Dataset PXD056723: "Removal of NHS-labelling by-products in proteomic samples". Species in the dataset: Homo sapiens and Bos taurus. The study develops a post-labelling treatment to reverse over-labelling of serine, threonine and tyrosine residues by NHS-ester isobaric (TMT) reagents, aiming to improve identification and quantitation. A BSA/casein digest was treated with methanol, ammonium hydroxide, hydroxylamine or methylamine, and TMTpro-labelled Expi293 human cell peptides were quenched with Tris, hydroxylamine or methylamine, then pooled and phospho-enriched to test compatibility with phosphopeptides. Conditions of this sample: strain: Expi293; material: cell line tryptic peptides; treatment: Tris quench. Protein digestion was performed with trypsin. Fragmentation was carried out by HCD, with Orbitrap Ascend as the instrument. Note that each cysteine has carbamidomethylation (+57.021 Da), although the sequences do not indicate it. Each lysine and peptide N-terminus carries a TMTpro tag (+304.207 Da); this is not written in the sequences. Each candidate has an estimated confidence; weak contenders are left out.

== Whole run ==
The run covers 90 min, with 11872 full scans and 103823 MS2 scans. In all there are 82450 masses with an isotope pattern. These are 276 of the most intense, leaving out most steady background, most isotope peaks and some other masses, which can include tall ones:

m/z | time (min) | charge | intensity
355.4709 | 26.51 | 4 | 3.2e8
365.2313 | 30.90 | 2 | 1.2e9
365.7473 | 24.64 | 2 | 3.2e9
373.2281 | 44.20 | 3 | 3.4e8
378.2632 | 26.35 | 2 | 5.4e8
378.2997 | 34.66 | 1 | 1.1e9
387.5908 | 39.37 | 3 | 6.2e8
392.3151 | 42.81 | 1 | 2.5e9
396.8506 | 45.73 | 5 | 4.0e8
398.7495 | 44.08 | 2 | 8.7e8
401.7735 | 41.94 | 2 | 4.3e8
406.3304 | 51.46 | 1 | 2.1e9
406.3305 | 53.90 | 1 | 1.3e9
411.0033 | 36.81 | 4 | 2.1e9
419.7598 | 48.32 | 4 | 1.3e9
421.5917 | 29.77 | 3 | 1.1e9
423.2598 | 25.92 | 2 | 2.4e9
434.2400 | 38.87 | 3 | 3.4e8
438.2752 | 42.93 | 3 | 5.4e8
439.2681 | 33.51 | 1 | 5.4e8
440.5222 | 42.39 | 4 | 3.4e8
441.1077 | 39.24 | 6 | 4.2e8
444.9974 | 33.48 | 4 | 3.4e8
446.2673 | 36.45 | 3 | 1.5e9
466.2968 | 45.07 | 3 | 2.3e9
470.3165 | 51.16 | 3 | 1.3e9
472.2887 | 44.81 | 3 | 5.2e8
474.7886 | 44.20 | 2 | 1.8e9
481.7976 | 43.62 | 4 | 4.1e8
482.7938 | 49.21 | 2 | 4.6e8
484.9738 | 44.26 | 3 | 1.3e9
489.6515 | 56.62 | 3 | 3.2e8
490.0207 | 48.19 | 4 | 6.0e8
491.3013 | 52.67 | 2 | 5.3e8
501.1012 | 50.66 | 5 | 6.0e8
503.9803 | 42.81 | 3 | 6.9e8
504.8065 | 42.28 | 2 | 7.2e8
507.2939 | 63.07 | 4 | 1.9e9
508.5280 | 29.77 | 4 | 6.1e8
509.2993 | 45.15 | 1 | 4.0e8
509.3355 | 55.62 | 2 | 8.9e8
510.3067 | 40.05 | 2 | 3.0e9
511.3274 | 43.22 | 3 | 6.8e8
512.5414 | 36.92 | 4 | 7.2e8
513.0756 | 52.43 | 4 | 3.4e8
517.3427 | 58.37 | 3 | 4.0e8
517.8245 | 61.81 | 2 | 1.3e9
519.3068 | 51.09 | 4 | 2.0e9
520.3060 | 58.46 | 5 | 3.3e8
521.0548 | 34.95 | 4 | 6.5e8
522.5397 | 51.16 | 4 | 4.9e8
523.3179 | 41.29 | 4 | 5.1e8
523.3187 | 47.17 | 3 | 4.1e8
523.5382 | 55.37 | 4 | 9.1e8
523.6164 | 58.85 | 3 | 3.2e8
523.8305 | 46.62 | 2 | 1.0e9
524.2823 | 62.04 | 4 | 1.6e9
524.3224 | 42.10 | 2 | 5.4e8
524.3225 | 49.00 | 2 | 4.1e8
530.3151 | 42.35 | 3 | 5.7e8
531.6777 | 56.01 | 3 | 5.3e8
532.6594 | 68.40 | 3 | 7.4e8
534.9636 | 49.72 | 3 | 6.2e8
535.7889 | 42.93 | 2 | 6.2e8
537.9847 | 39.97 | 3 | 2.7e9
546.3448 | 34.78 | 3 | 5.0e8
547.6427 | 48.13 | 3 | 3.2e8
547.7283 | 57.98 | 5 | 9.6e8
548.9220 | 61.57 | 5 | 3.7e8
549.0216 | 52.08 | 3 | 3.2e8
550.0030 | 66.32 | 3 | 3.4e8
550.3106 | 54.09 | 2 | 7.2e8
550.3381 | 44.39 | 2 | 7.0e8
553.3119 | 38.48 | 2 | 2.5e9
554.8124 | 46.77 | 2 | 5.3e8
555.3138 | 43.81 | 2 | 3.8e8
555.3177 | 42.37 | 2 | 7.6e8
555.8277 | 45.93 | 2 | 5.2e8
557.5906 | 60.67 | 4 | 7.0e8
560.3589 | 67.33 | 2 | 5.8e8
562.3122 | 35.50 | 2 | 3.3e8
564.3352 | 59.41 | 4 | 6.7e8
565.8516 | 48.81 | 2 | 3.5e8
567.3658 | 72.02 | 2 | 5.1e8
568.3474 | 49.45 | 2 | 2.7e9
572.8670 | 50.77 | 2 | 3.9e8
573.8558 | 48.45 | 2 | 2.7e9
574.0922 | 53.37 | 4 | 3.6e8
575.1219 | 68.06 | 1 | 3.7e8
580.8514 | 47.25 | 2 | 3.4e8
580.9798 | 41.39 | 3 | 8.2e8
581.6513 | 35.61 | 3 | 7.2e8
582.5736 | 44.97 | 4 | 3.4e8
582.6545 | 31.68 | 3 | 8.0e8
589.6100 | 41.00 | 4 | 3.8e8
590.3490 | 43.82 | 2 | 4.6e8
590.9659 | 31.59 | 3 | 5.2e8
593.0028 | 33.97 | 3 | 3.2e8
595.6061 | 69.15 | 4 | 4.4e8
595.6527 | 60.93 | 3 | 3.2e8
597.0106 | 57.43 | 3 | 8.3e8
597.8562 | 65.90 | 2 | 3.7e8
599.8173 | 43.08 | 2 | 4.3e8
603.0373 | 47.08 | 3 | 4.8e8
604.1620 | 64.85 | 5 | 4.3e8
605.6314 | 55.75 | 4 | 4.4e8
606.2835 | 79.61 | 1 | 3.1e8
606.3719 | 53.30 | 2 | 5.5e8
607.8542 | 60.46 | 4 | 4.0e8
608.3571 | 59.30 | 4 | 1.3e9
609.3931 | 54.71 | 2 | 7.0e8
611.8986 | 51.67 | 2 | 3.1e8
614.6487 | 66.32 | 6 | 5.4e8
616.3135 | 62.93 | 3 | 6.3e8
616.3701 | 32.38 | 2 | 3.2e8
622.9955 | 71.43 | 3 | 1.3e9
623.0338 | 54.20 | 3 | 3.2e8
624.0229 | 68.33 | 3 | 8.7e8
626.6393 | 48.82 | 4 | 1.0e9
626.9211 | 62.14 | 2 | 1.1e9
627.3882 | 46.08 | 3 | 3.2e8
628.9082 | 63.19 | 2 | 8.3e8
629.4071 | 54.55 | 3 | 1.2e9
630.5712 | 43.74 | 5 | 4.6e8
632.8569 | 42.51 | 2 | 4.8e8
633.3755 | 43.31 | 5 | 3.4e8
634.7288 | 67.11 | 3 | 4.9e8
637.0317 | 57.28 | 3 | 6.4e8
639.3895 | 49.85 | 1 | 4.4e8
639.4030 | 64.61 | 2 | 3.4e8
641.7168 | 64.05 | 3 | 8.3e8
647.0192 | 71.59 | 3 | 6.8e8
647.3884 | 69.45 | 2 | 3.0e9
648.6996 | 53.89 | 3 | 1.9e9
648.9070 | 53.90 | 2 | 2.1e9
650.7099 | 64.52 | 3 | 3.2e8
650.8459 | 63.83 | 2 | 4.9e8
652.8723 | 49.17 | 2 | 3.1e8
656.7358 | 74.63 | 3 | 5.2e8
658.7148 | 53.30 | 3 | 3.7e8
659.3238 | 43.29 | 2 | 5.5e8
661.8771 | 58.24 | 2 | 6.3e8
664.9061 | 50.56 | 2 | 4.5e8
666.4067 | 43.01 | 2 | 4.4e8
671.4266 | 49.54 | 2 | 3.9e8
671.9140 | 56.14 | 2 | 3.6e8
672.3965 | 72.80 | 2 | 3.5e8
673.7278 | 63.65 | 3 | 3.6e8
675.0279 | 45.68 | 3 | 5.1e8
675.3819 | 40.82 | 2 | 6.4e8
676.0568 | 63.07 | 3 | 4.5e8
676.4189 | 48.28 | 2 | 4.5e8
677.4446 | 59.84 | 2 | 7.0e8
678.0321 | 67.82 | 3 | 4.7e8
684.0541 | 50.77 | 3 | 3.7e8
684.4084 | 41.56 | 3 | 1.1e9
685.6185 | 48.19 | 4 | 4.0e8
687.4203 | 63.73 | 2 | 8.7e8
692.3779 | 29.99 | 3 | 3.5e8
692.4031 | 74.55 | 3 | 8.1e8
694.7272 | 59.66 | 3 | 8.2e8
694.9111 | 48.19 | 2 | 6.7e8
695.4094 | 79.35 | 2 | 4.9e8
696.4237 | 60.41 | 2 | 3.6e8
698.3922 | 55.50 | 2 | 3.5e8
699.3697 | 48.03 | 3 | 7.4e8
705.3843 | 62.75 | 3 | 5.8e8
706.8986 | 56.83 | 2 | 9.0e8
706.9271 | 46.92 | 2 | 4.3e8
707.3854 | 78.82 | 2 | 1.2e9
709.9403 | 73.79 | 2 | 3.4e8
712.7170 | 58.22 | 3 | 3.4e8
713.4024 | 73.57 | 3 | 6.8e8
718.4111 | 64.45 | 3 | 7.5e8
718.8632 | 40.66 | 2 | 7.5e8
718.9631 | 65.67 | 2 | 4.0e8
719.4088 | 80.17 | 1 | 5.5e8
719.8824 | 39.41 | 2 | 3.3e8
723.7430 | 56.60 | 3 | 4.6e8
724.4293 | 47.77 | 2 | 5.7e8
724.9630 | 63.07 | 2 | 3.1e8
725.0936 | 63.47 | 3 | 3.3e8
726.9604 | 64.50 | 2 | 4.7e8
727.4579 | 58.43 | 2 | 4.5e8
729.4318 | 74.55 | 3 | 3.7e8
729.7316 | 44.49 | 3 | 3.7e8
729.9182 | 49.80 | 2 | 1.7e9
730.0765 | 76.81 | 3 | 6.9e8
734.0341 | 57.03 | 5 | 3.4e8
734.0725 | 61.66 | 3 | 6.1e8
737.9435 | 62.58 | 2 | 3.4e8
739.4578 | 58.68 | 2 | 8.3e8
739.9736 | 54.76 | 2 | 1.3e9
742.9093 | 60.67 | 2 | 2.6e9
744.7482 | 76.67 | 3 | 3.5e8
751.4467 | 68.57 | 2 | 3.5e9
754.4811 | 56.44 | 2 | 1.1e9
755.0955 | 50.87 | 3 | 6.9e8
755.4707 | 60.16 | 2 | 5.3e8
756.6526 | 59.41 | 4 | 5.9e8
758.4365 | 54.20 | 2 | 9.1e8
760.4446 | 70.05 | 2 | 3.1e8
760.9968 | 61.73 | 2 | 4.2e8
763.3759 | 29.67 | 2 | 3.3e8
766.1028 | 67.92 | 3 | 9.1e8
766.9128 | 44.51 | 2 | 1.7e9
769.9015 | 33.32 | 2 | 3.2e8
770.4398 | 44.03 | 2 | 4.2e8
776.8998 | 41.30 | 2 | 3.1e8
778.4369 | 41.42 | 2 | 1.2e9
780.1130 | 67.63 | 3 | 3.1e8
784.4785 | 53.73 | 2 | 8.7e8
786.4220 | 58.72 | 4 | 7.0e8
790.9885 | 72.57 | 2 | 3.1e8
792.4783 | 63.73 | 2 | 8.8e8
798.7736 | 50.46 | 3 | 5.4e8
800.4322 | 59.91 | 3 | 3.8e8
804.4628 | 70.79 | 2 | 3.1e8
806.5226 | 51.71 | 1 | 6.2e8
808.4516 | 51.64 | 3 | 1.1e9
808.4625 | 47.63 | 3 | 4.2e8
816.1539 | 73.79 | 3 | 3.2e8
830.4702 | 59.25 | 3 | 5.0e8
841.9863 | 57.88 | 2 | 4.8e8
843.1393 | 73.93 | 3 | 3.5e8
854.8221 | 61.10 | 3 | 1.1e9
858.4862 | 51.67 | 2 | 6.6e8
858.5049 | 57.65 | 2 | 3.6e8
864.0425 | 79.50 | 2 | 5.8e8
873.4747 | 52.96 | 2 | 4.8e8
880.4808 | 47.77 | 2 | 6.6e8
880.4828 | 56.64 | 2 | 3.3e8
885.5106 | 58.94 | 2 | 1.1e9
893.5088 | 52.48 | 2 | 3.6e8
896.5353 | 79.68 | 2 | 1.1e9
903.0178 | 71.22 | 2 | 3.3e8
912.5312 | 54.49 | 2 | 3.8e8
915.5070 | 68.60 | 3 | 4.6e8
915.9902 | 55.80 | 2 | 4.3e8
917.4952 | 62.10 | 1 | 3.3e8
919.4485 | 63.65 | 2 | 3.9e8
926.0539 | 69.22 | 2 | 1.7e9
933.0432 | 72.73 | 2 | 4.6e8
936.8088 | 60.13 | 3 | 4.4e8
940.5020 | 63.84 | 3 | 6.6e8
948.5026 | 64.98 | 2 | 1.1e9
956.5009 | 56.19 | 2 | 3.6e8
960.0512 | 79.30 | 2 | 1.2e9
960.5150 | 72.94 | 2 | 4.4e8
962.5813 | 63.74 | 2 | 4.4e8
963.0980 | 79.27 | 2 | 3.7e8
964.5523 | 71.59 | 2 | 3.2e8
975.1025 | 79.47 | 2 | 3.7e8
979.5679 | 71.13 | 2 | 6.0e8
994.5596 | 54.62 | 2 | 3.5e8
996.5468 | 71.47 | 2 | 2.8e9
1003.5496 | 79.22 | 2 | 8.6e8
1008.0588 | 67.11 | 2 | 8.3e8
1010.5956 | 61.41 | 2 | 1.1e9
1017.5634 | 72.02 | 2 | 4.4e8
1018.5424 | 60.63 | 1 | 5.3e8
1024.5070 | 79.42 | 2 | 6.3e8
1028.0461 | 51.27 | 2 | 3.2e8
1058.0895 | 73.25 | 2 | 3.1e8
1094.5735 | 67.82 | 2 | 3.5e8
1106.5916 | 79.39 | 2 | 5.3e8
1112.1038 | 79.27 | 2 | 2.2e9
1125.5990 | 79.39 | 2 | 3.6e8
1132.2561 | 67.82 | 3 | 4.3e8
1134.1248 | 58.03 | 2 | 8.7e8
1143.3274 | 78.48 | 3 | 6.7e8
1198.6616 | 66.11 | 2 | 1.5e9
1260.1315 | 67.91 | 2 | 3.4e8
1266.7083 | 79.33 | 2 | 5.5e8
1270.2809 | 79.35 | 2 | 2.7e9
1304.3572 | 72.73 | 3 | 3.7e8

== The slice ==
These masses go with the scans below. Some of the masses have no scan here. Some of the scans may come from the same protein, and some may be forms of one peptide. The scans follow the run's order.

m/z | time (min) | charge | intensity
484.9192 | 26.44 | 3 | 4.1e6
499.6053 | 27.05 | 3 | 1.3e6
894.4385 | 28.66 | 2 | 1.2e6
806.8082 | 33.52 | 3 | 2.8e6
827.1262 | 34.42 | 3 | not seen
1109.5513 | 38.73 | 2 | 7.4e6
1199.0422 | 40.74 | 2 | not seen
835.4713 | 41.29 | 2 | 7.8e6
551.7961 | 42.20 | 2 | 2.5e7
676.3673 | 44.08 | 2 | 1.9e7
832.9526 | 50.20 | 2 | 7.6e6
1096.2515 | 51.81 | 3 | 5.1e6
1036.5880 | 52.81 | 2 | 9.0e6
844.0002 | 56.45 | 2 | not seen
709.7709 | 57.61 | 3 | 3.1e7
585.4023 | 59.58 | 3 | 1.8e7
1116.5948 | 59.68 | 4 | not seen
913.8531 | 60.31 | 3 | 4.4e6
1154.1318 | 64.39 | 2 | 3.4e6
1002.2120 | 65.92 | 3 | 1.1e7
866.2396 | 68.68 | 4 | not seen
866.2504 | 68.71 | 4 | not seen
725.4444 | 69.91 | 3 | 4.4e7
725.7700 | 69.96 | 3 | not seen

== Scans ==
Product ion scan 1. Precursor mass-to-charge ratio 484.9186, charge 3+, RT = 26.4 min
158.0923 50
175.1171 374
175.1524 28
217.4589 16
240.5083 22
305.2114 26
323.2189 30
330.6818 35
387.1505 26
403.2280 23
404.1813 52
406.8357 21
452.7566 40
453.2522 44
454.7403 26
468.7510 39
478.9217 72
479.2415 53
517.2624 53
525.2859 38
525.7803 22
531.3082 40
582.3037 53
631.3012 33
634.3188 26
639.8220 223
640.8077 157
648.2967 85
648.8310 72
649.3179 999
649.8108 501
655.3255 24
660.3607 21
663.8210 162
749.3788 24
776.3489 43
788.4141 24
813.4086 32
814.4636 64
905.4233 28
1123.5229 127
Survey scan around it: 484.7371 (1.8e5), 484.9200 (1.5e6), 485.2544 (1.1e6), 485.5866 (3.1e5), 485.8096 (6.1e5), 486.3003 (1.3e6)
Call: SREQMINDR
Probability correct: 99%
Peak annotations: y1 = 175.1171 | b8++ = 639.8220 | y5 = 648.2967 | precursor-H2O+++ = 478.9217 | precursor-NH3+++ = 479.2415 | y4 = 517.2624 | b7++ = 582.3037 | y3 = 404.1813 | y1-NH3 = 158.0923 | b2-NH3 = 531.3082 | b5++ = 468.7510 | b6++ = 525.2859 | b3-NH3++ = 330.6818 | b8-NH3++ = 631.3012 | y7 = 905.4233 | tag ion = 305.2114 | b4-NH3 = 788.4141 | b4++ = 403.2280 | b3-NH3 = 660.3607

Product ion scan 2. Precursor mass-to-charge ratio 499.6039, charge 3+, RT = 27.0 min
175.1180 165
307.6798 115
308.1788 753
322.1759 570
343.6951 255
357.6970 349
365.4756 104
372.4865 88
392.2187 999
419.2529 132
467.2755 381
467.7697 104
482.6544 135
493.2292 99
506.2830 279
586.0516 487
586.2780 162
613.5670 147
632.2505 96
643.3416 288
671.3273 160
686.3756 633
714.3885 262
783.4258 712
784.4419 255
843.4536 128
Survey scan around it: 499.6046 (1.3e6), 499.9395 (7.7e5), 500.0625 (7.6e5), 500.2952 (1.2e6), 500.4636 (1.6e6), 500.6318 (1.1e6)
Call: NSHAPPAETIR
Probability correct: 99%
Peak annotations: y7++ = 392.2187 | y7 = 783.4258 | y6 = 686.3756 | b3++ = 322.1759 | b4++ = 357.6970 | b3 = 643.3416 | b2 = 506.2830 | b4 = 714.3885 | y6++ = 343.6951 | y1 = 175.1180 | b1 = 419.2529

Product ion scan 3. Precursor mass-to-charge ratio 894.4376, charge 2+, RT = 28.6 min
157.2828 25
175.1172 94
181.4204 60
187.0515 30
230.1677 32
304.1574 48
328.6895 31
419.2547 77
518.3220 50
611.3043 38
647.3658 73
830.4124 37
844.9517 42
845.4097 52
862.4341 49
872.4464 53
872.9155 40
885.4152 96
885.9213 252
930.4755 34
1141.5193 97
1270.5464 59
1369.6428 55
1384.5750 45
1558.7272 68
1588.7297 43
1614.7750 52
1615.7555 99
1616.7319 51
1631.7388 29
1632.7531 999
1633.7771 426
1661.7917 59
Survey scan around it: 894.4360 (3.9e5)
Call: NVESTNSNAYTQR
Probability correct: 90%
Peak annotations: precursor-NH3++ = 885.9213 | y10 = 1141.5193 | y1 = 175.1172 | b1 = 419.2547 | b3 = 647.3658 | y11 = 1270.5464 | y12 = 1369.6428 | b2 = 518.3220

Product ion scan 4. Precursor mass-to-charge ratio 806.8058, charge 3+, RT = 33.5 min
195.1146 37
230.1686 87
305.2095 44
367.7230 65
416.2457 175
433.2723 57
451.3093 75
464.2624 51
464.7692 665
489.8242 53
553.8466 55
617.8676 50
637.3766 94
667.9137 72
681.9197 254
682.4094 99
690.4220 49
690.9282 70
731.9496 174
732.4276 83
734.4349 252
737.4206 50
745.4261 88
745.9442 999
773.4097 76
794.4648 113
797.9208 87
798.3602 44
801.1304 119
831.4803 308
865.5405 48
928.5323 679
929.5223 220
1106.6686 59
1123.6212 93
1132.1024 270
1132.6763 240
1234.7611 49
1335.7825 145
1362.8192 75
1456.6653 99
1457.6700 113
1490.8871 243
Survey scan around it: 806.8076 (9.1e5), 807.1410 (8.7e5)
Call: QKIQQQQPPPGEK
Probability correct: 99%
Peak annotations: b7++ = 745.9442 | y6 = 928.5323 | y6++ = 464.7692 | y5 = 831.4803 | b6++ = 681.9197 | y4 = 734.4349 | b7 = 1490.8871 | y5++ = 416.2457 | precursor-NH3+++ = 801.1304 | b8++ = 794.4648 | y3 = 637.3766 | y1 = 451.3093 | b6 = 1362.8192 | y4++ = 367.7230 | b1 = 433.2723 | b4++ = 553.8466 | b3++ = 489.8242 | b7-NH3++ = 737.4206 | b5 = 1234.7611 | tag ion = 305.2095

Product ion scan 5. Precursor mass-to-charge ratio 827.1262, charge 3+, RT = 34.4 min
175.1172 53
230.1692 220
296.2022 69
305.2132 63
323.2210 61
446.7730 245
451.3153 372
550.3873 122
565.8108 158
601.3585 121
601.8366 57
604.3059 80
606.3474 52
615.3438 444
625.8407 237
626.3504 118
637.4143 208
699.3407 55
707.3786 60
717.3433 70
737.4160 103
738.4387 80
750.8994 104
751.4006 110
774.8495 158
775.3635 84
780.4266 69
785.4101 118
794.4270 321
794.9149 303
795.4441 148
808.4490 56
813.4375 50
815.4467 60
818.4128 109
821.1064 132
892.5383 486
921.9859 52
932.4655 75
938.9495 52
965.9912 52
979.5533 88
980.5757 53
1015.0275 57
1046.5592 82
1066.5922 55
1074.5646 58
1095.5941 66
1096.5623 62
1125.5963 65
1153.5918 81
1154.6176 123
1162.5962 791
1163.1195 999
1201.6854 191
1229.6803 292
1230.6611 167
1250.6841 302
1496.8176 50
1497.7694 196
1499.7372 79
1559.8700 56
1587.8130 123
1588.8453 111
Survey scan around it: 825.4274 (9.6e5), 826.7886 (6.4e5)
Call: TQGR(+14.02)GGPASVPSSSPGTSVK
Probability correct: 35%
Not ruled out: anything else - 65%
Peak annotations: y6 = 892.5383 | b10++ = 615.3438 | y1 = 451.3153 | b14++ = 794.4270 | y10 = 1250.6841 | b10 = 1229.6803 | y6++ = 446.7730 | y10++ = 625.8407 | y3 = 637.4143 | a10 = 1201.6854 | b9++ = 565.8108 | precursor-H2O+++ = 821.1064 | b14 = 1587.8130 | y2 = 550.3873 | b14-H2O++ = 785.4101 | b13++ isotope = 751.4006 | b13++ = 750.8994 | y7 = 979.5533 | tag ion = 305.2132 | b12++ = 707.3786 | b19++ = 1015.0275 | y8 = 1066.5922 | b17++ = 921.9859 | b10-H2O++ = 606.3474

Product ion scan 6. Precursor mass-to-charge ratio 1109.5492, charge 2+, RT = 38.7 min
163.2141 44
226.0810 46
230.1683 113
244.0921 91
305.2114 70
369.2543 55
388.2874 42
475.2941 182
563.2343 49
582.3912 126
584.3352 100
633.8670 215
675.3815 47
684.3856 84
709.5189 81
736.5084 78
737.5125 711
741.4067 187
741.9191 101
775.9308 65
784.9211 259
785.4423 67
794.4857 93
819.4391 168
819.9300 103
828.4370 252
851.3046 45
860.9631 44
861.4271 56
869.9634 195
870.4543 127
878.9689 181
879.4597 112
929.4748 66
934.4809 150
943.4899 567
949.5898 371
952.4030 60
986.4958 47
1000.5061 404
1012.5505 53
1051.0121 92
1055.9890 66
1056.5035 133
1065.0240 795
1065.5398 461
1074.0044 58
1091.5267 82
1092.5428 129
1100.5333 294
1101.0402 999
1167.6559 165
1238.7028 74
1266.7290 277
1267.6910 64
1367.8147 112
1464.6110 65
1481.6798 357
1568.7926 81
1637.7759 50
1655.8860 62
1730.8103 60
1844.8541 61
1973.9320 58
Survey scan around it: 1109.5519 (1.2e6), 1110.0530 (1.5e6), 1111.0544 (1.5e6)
Call: KPDSMVTNSSTENEA
Probability correct: 99%
Peak annotations: precursor-NH3++ = 1101.0402 | b14++ = 1065.0240 | b1 = 737.5125 | b12++ = 943.4899 | b13++ = 1000.5061 | b3 = 949.5898 | precursor-H2O++ = 1100.5333 | b6 = 1266.7290 | b9++ = 784.9211 | b10++ = 828.4370 | b11-H2O++ = 869.9634 | b8++ = 741.4067 | b11++ = 878.9689 | b10-H2O++ = 819.4391 | b5 = 1167.6559 | b12-H2O++ = 934.4809 | b14-NH3++ = 1056.5035 | b11-NH3++ = 870.4543 | b10-NH3++ = 819.9300 | int. EN = 244.0921 | b7++ = 684.3856 | a1 = 709.5189 | tag ion = 305.2114 | b9-H2O++ = 775.9308 | b10 = 1655.8860 | y9 = 952.4030 | y5 = 563.2343 | b7-H2O++ = 675.3815 | int. EN-H2O = 226.0810

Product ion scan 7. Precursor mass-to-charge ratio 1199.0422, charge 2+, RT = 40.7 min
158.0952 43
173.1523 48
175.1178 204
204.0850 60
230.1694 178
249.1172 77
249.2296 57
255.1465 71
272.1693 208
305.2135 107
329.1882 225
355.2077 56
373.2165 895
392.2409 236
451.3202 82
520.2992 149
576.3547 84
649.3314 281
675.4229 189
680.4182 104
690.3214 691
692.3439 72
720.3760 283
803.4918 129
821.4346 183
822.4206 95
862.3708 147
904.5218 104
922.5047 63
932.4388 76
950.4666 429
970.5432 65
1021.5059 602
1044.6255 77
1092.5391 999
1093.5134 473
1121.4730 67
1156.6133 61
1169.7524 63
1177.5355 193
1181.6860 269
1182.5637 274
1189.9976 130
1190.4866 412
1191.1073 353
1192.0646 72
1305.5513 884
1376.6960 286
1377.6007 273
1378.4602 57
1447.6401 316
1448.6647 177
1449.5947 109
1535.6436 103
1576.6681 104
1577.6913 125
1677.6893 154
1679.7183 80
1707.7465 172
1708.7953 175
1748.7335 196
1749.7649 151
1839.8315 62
Call: SQEATEAAPSCVGDMADTPR
Probability correct: 99%
Peak annotations: b8 = 1092.5391 | y3 = 373.2165 | y12 = 1305.5513 | y6 = 690.3214 | b7 = 1021.5059 | b6 = 950.4666 | y11-H2O = 1190.4866 | y14 = 1447.6401 | b4 = 720.3760 | b3 = 649.3314 | b1 = 392.2409 | y2 = 272.1693 | y1 = 175.1178 | y17 = 1748.7335 | b5 = 821.4346 | b14 = 1707.7465 | y16 = 1677.6893 | b2 = 520.2992 | y8 = 862.3708 | tag ion = 305.2135 | y15 = 1576.6681 | y2-NH3 = 255.1465 | y10 = 1121.4730 | y3-H2O = 355.2077 | y1-NH3 = 158.0952

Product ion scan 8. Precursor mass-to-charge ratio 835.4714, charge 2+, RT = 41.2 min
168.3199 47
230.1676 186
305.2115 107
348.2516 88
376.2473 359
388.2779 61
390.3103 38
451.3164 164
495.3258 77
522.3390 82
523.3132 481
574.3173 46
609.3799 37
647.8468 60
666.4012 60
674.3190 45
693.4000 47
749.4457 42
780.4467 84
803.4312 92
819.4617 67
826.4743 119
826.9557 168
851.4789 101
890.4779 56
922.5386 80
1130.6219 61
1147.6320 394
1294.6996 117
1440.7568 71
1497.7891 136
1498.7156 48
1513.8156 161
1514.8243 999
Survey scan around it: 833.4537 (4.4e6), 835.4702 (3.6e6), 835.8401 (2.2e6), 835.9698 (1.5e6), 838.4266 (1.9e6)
Call: AFPQAANGSAK
Probability correct: 99%
Peak annotations: b2 = 523.3132 | y9 = 1147.6320 | b1 = 376.2473 | precursor-NH3++ = 826.9557 | y1 = 451.3164 | precursor-H2O++ = 826.4743 | y10 = 1294.6996 | tag ion = 305.2115 | y6 = 851.4789 | a1 = 348.2516 | y5 = 780.4467 | y7 = 922.5386 | a2 = 495.3258 | b5 = 819.4617 | y9-NH3 = 1130.6219 | y4 = 666.4012 | y10++ = 647.8468 | y9++ = 574.3173 | y3 = 609.3799

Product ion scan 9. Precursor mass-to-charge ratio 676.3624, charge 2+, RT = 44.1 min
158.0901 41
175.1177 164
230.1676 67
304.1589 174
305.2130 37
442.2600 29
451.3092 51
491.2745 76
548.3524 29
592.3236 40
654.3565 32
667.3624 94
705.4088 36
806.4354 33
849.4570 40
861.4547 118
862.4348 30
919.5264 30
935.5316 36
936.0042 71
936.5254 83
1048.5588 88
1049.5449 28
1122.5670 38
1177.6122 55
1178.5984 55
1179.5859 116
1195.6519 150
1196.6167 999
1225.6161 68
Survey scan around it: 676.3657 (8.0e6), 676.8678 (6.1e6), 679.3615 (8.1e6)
Call: ADTLTLEER
Probability correct: 85%
Not ruled out: anything else - 15%
Peak annotations: y2 = 304.1589 | y1 = 175.1177 | y7 = 861.4547 | precursor-H2O++ = 667.3624 | b7 = 1048.5588 | b2 = 491.2745 | b8 = 1177.6122 | y1-NH3 = 158.0901 | b3 = 592.3236 | tag ion = 305.2130 | b4 = 705.4088 | b5 = 806.4354 | b6 = 919.5264

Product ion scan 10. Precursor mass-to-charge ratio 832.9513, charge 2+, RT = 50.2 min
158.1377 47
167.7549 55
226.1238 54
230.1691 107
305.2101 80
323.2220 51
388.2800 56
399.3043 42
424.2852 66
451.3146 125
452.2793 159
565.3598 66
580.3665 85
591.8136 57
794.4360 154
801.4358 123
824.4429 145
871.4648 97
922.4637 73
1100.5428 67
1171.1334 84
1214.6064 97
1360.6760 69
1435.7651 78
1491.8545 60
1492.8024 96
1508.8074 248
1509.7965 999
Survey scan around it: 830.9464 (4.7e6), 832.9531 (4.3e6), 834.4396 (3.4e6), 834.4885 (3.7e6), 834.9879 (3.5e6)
Call: FINDQYEK
Probability correct: 99%
Peak annotations: b1 = 452.2793 | b4 = 794.4360 | precursor-NH3++ = 824.4429 | y1 = 451.3146 | y4 = 871.4648 | b7 = 1214.6064 | y2 = 580.3665 | tag ion = 305.2101 | y6 = 1100.5428 | a1 = 424.2852 | b2 = 565.3598

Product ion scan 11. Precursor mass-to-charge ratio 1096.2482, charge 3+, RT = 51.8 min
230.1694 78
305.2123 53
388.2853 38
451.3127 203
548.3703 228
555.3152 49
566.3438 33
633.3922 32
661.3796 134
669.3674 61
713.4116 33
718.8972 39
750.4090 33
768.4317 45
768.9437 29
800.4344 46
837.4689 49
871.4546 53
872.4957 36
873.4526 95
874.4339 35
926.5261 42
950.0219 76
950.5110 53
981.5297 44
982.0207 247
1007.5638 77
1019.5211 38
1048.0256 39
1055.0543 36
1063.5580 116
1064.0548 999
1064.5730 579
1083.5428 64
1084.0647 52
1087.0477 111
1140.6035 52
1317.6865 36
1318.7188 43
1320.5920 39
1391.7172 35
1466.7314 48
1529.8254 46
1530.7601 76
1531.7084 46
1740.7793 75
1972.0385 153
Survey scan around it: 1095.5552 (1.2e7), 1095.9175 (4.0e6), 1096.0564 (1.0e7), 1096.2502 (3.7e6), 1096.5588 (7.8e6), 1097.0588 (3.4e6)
Call: QKEDVEVVGGSDGEGAIGLSSDPK via the M+1 peak
Probability correct: 80%
Not ruled out: QKEDVDIVGGSDGEGAIGLSSDPK via the M+1 peak - 10%
More than one peptide fits the precursor and some of the fragments.
Peak annotations under the best match: y2 = 548.3703 | y1 = 451.3127 | y7 = 1007.5638 | b16++ = 1083.5428 | b6++ = 669.3674 | tag ion = 305.2123 | b4++ = 555.3152 | y5 = 837.4689 | b8++ = 768.4317 | b15++ = 1048.0256 | b7++ = 718.8972 | b14++ = 1019.5211 | y4 = 750.4090

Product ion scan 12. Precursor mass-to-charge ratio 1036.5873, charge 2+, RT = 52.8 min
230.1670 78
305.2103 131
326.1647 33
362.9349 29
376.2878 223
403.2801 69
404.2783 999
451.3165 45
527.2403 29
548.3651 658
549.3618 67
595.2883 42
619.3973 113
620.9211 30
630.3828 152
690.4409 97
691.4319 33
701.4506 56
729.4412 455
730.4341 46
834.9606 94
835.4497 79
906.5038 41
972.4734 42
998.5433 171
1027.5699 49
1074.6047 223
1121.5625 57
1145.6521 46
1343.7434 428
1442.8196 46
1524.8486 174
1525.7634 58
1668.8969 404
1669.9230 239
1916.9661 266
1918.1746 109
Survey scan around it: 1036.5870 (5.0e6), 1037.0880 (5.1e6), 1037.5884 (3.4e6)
Call: VPEVPTAPATDAAPK
Probability correct: 99%
Peak annotations: b1 = 404.2783 | y2 = 548.3651 | b4 = 729.4412 | y11 = 1343.7434 | y14 = 1668.8969 | y8 = 1074.6047 | a1 = 376.2878 | b13 = 1524.8486 | b3 = 630.3828 | tag ion = 305.2103 | y3 = 619.3973 | y4 = 690.4409 | y14++ = 834.9606 | a4 = 701.4506 | precursor-H2O++ = 1027.5699 | y9 = 1145.6521 | y12 = 1442.8196 | y1 = 451.3165 | y6 = 906.5038 | int. PATDAA = 527.2403

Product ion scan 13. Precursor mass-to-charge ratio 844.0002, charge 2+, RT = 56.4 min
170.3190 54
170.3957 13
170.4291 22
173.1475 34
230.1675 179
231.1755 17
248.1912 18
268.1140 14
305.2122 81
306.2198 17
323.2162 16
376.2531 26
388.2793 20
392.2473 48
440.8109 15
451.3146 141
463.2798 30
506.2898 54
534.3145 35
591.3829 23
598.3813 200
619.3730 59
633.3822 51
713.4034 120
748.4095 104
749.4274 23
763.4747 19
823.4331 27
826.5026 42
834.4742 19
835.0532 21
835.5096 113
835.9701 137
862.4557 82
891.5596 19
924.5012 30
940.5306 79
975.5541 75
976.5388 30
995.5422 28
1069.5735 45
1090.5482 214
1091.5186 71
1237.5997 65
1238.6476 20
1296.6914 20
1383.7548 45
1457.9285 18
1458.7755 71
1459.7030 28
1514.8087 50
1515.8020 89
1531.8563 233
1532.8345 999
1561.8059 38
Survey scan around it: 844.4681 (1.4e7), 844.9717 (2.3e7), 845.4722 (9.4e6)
Call: ASAVYQALQK
Probability correct: 90%
Peak annotations: y1 = 451.3146 | tag ion = 305.2122 | b4 = 633.3822 | b3 = 534.3145 | b2 = 463.2798 | b6 = 924.5012 | b7 = 995.5422 | b1 = 376.2531 | y5 = 891.5596
Likely co-fragmented peptide: SNLENIDFK (2+, m/z 844.47): y2 = 598.3813 | y3 = 713.4034 | b4 = 748.4095 | b5 = 862.4557 | y5 = 940.5306 | y6 = 1069.5735 | y8 = 1296.6914

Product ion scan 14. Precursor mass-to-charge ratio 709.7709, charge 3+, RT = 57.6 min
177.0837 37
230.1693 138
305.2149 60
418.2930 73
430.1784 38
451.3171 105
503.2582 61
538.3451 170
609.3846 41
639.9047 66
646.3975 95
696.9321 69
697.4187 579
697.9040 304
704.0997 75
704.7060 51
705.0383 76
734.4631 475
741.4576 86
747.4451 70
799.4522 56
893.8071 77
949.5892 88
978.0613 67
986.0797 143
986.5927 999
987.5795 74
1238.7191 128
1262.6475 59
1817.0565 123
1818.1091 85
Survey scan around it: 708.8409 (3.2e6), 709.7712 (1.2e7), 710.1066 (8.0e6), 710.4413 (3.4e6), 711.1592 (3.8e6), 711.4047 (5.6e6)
Call: LIDTVKDPVSK
Probability correct: 99%
Peak annotations: b7++ = 697.4187 | y4 = 734.4631 | y2 = 538.3451 | y1 = 451.3171 | b3 = 646.3975 | y8++ = 741.4576 | precursor-NH3+++ = 704.0997 | b1 = 418.2930 | b4 = 747.4451 | b6++ = 639.9047

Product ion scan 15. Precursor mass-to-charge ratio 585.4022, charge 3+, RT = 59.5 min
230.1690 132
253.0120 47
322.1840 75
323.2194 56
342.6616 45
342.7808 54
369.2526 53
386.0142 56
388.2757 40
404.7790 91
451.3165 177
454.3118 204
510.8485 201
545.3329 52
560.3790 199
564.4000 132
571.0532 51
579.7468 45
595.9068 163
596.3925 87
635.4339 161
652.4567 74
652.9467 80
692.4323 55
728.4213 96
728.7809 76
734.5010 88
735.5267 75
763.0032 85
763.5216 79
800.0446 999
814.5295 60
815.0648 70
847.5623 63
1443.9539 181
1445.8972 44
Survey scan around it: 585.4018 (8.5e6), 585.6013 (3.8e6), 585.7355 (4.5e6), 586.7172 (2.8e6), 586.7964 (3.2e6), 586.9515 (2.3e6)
Call: KAVLVALK
Probability correct: 99%
Peak annotations: b3++ = 454.3118 | b4++ = 510.8485 | b5++ = 560.3790 | y1 = 451.3165 | b6++ = 595.9068 | y3 = 635.4339 | y2 = 564.4000 | b2++ = 404.7790 | y4 = 734.5010 | b7++ = 652.4567 | b1++ = 369.2526

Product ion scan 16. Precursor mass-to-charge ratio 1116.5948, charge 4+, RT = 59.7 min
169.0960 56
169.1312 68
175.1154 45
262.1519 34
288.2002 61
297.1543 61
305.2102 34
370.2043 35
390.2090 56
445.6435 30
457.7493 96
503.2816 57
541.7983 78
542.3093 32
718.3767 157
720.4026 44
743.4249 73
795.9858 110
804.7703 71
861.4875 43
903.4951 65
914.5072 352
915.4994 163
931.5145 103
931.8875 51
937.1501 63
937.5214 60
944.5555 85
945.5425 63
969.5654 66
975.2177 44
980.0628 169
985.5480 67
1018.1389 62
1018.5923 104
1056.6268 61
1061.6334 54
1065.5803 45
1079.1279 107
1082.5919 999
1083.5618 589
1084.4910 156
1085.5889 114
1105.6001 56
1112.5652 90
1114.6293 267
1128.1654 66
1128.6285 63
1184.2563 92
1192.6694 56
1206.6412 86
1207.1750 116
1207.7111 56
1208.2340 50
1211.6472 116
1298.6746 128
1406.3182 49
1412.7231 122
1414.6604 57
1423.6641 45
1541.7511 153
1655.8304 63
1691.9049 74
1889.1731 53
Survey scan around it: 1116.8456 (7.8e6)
Call: RVEIQMPKPAEAPTAPSPAQTLENSEPAPVSQLQSR
Probability correct: 90%
Peak annotations: y10 = 1082.5919 | y8 = 914.5072 | b15++ = 1114.6293 | b12++ = 980.0628 | y6 = 718.3767 | y14 = 1541.7511 | y12 = 1298.6746 | y13 = 1412.7231 | y11 = 1211.6472 | b8++ = 795.9858 | b14++ = 1079.1279 | y8++ = 457.7493 | b11++ = 944.5555 | y10++ = 541.7983 | b15+++ = 743.4249 | y9 = 985.5480 | b20+++ = 903.4951 | int. PAQ = 297.1543 | int. PA = 169.0960 | y3 = 390.2090 | y10-NH3 = 1065.5803 | y2 = 262.1519

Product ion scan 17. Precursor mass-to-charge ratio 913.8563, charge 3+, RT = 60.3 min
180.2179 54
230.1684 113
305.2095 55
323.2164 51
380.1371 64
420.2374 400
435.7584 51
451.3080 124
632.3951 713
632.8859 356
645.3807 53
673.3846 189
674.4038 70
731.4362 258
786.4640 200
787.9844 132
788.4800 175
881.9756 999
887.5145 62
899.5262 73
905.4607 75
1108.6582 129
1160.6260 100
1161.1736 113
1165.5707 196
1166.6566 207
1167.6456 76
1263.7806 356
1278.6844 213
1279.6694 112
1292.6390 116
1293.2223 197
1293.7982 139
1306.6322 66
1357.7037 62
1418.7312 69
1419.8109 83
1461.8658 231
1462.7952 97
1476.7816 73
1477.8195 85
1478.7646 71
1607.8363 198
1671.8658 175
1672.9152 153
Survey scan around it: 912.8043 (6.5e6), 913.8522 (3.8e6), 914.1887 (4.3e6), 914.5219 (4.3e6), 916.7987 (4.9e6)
Call: DPGVITYDLPTPPGEKK
Probability correct: 90%
Peak annotations: y6++ = 632.3951 | b1 = 420.2374 | y6 = 1263.7806 | y8++ = 731.4362 | y8 = 1461.8658 | b9 = 1278.6844 | b5 = 786.4640 | b4 = 673.3846 | y9++ isotope = 788.4800 | y9++ = 787.9844 | b11 = 1476.7816 | y7-NH3++ = 674.4038 | b6 = 887.5145 | b10-H2O = 1357.7037 | tag ion = 305.2095 | a4 = 645.3807

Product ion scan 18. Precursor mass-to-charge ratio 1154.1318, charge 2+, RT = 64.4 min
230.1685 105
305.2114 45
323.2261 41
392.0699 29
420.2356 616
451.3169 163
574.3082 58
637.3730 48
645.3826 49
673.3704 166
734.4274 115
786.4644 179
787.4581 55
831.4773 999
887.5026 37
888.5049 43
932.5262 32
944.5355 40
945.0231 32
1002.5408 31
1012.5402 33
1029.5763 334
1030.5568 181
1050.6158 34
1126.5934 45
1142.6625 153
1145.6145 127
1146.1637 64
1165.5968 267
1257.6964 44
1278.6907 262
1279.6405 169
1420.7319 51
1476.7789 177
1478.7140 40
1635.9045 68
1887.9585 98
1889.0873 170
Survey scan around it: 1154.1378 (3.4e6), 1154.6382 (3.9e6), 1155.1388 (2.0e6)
Compared with scan 17, the neutral mass is about 432.30 Da lighter. Recurring here: that scan's b1, b4, b5, b6, b9 and b11. Shifted by that mass: that scan's y6 to 831.4773 (y5 here), y8 to 1029.5763 (y7 here).
Call: DPGVITYDLPTPPGEK
Probability correct: 99%
Peak annotations: y5 = 831.4773 | b1 = 420.2356 | y7 = 1029.5763 | b8 = 1165.5968 | b9 = 1278.6907 | b5 = 786.4644 | b11 = 1476.7789 | b4 = 673.3704 | y1 = 451.3169 | y8 = 1142.6625 | precursor-NH3++ = 1145.6145 | y4 = 734.4274 | b3 = 574.3082 | y10 = 1420.7319 | a4 = 645.3826 | y3 = 637.3730 | tag ion = 305.2114 | y9 = 1257.6964 | b6 = 887.5026 | y7-NH3 = 1012.5402 | y6 = 932.5262

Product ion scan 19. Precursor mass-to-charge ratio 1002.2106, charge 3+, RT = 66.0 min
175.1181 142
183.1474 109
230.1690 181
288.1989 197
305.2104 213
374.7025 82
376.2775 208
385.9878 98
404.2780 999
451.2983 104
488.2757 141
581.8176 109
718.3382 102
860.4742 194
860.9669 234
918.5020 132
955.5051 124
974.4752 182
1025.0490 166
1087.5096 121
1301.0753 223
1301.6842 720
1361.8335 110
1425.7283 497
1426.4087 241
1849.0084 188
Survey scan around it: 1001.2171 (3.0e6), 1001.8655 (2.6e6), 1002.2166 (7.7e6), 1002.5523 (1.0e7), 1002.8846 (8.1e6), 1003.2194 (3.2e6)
Call: VPLEVQEADEAKLQQTEAELR
Probability correct: 90%
Peak annotations: b1 = 404.2780 | tag ion = 305.2104 | y2 = 288.1989 | y12++ = 860.4742 | y8 = 974.4752 | y1 = 175.1181 | y4 = 488.2757

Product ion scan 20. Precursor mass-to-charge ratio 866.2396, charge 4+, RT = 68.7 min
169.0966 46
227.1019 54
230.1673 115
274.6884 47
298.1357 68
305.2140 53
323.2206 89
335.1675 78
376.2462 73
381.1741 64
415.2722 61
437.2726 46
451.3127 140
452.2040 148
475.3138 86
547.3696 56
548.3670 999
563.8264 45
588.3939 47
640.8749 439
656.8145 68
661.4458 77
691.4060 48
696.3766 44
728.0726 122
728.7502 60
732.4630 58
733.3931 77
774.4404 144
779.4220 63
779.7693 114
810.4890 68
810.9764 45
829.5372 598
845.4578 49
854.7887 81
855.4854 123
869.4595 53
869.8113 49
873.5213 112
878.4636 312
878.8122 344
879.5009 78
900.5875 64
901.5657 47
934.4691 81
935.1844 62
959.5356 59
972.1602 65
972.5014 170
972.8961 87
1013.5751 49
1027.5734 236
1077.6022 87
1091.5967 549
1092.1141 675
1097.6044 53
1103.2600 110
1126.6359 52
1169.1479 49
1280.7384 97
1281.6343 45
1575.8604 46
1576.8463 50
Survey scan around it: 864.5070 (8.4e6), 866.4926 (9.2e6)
Call: AVLGEVVLYSGARPLSHQPGPEAPALPK
Probability correct: 90%
Peak annotations: y2 = 548.3670 | y5 = 829.5372 | b18++ = 1091.5967 | y10++ = 640.8749 | b23+++ = 878.4636 | b17++ = 1027.5734 | y1 = 451.3127 | b18+++ = 728.0726 | b6 = 873.5213 | y10 = 1280.7384 | b2 = 475.3138 | b22+++ = 854.7887 | y3 = 661.4458 | b1 = 376.2462 | int. PEA = 298.1357 | int. PGPE = 381.1741 | y6 = 900.5875 | b20+++ = 779.4220 | y5++ = 415.2722 | int. PE = 227.1019 | b3 = 588.3939 | y2++ = 274.6884 | int. AP = 169.0966 | y8++ = 563.8264 | y11-NH3++ = 696.3766

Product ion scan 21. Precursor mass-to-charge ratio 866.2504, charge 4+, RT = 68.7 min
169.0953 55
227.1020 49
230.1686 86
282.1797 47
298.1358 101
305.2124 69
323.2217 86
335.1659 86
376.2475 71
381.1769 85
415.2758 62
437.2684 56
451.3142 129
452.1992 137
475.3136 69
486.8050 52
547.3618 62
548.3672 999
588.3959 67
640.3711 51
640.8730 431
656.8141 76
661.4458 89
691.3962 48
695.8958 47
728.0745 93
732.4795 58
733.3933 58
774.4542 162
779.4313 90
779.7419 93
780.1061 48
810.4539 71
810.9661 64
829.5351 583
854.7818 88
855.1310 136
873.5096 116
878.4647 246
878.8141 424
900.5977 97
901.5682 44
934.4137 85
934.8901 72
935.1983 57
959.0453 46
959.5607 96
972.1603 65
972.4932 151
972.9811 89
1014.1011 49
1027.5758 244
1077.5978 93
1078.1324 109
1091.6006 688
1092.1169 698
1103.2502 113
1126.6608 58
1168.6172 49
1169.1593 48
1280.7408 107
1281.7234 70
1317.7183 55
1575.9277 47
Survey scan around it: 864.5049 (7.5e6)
The same precursor as scan 20 and at about the same time. The peaks in common include scan 20's b23+++, y1, y2, y3, y5, y5++, y10 and y10++.
Call: AVLGEVVLYSGARPLSHQPGPEAPALPK
Probability correct: 90%
Peak annotations: y2 = 548.3672 | b18++ = 1091.6006 | y5 = 829.5351 | y10++ = 640.8730 | b23+++ = 878.4647 | b17++ = 1027.5758 | b5 = 774.4542 | y1 = 451.3142 | b6 = 873.5096 | y10 = 1280.7408 | int. PEA = 298.1358 | b18+++ = 728.0745 | b20+++ = 779.4313 | y3 = 661.4458 | b22+++ = 854.7818 | b13++ = 810.4539 | b1 = 376.2475 | tag ion = 305.2124 | b2 = 475.3136 | b3 = 588.3959 | y5++ = 415.2758 | y8 = 1126.6608 | y4 = 732.4795 | int. AP = 169.0953 | int. PE = 227.1020 | int. PAL = 282.1797 | y11-H2O++ = 695.8958 | b16++ = 959.0453

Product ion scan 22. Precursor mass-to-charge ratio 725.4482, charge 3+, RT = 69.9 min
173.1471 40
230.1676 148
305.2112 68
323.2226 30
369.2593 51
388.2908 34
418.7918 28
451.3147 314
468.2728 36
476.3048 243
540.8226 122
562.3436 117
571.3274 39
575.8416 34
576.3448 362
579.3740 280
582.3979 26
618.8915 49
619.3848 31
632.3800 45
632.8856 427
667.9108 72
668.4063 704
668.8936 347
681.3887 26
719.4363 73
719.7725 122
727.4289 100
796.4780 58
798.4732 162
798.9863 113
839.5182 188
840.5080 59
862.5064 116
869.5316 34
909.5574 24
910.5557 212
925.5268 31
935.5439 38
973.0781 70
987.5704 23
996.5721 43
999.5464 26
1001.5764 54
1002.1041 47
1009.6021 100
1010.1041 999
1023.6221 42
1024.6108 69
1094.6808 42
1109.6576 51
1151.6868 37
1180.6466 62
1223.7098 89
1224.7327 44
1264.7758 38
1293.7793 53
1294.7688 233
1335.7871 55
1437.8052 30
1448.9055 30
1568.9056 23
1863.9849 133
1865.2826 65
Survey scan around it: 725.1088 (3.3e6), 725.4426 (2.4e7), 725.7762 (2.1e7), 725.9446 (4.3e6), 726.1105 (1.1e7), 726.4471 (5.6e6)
Call: KVDEAIALFQK
Probability correct: 99%
Peak annotations: b7++ = 668.4063 | b6++ = 632.8856 | b5++ = 576.3448 | y1 = 451.3147 | y2 = 579.3740 | b3++ = 476.3048 | y5 = 910.5557 | y4 = 839.5182 | b9++ = 798.4732 | b4++ = 540.8226 | precursor-NH3+++ = 719.7725 | y2-NH3 = 562.3436 | b10++ = 862.5064 | y8 = 1223.7098 | precursor-H2O+++ = 719.4363 | tag ion = 305.2112 | b7 = 1335.7871 | b1++ = 369.2593 | y7 = 1094.6808 | y6 = 1023.6221 | b6 = 1264.7758 | b5 = 1151.6868 | b8 = 1448.9055 | y10 = 1437.8052 | b2++ = 418.7918

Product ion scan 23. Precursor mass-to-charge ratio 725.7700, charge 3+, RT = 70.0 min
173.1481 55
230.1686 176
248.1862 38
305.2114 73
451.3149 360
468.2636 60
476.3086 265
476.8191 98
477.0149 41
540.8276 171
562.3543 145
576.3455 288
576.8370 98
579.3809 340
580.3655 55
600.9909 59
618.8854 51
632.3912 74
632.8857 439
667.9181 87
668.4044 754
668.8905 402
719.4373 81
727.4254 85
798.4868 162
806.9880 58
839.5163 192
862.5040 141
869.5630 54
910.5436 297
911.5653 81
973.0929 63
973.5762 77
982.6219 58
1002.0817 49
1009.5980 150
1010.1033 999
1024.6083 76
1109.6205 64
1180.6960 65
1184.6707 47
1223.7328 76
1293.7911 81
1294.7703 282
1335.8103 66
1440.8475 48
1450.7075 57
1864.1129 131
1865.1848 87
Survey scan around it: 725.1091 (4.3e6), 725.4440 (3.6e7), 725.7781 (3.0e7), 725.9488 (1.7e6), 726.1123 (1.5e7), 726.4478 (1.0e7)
Call: KVDEAIALFQK via the M+1 peak
Probability correct: 65%
Not ruled out: KVDEAIALFQ(+0.98)K - 25%
A deamidated peptide is hard to tell from a heavier isotope of the unmodified one.
Peak annotations under the best match: b7++ = 668.4044 | b6++ = 632.8857 | y1 = 451.3149 | y2 = 579.3809 | b5++ = 576.3455 | b3++ = 476.3086 | y4 = 839.5163 | b4++ = 540.8276 | b9++ = 798.4868 | y2-NH3 = 562.3543 | b10++ = 862.5040 | precursor-H2O+++ = 719.4373 | y8 = 1223.7328 | tag ion = 305.2114 | b7 = 1335.8103

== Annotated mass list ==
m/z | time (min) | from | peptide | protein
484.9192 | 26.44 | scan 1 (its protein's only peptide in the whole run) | SREQMINDR | CDC26 (rests on one peptide)
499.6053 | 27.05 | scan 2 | NSHAPPAETIR | LUZP1
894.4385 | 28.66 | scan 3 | NVESTNSNAYTQR | LUZP1
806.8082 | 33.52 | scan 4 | QKIQQQQPPPGEK | VARS1
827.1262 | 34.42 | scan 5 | TQGR(+14.02)GGPASVPSSSPGTSVK (only a guess) | DYNC1LI2, if the peptide is right
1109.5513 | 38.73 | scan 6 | KPDSMVTNSSTENEA | DYNC1LI2
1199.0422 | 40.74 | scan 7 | SQEATEAAPSCVGDMADTPR | SEPTIN9
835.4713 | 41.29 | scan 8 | AFPQAANGSAK | LYPLA2
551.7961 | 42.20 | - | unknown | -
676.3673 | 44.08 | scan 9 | ADTLTLEER | SEPTIN9
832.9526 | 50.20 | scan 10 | FINDQYEK | SEPTIN9
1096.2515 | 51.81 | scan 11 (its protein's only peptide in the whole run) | QKEDVEVVGGSDGEGAIGLSSDPK via the M+1 peak (uncertain) | CDC26, if the peptide is right (rests on one peptide)
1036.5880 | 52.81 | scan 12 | VPEVPTAPATDAAPK | SEPTIN9
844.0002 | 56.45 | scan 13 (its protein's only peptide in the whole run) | ASAVYQALQK | LYPLAL1 (rests on one peptide)
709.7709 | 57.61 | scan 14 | LIDTVKDPVSK | CSNK2A2
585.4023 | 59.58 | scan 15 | KAVLVALK | VARS1
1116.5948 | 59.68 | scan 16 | RVEIQMPKPAEAPTAPSPAQTLENSEPAPVSQLQSR | SEPTIN9
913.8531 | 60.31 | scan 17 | DPGVITYDLPTPPGEKK | VARS1
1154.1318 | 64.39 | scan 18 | DPGVITYDLPTPPGEK | VARS1
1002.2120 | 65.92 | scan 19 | VPLEVQEADEAKLQQTEAELR | VARS1
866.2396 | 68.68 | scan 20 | AVLGEVVLYSGARPLSHQPGPEAPALPK | VARS1
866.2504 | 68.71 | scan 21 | AVLGEVVLYSGARPLSHQPGPEAPALPK | VARS1
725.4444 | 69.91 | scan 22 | KVDEAIALFQK | VARS1
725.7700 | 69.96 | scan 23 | KVDEAIALFQK via the M+1 peak (uncertain) | VARS1

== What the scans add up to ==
- Scans 2 and 3: 2 peptides of Leucine zipper protein 1 (LUZP1, Q86V48). These scans cover residues 890-900 and 943-955 of its 1076 residues.
- Scans 4, 15, 17, 18, 19, 20, 21, 22 and 23: 7 peptides of Valine--tRNA ligase (VARS1, P26640). These scans cover residues 202-229, 251-263, 274-290, 638-645 and 1231-1262 of its 1264 residues.
- Scans 7, 9, 10, 12 and 16: 5 peptides of Septin-9 (SEPTIN9, Q9UHD8). These scans cover residues 172-222, 238-257, 382-389 and 446-454 of its 586 residues.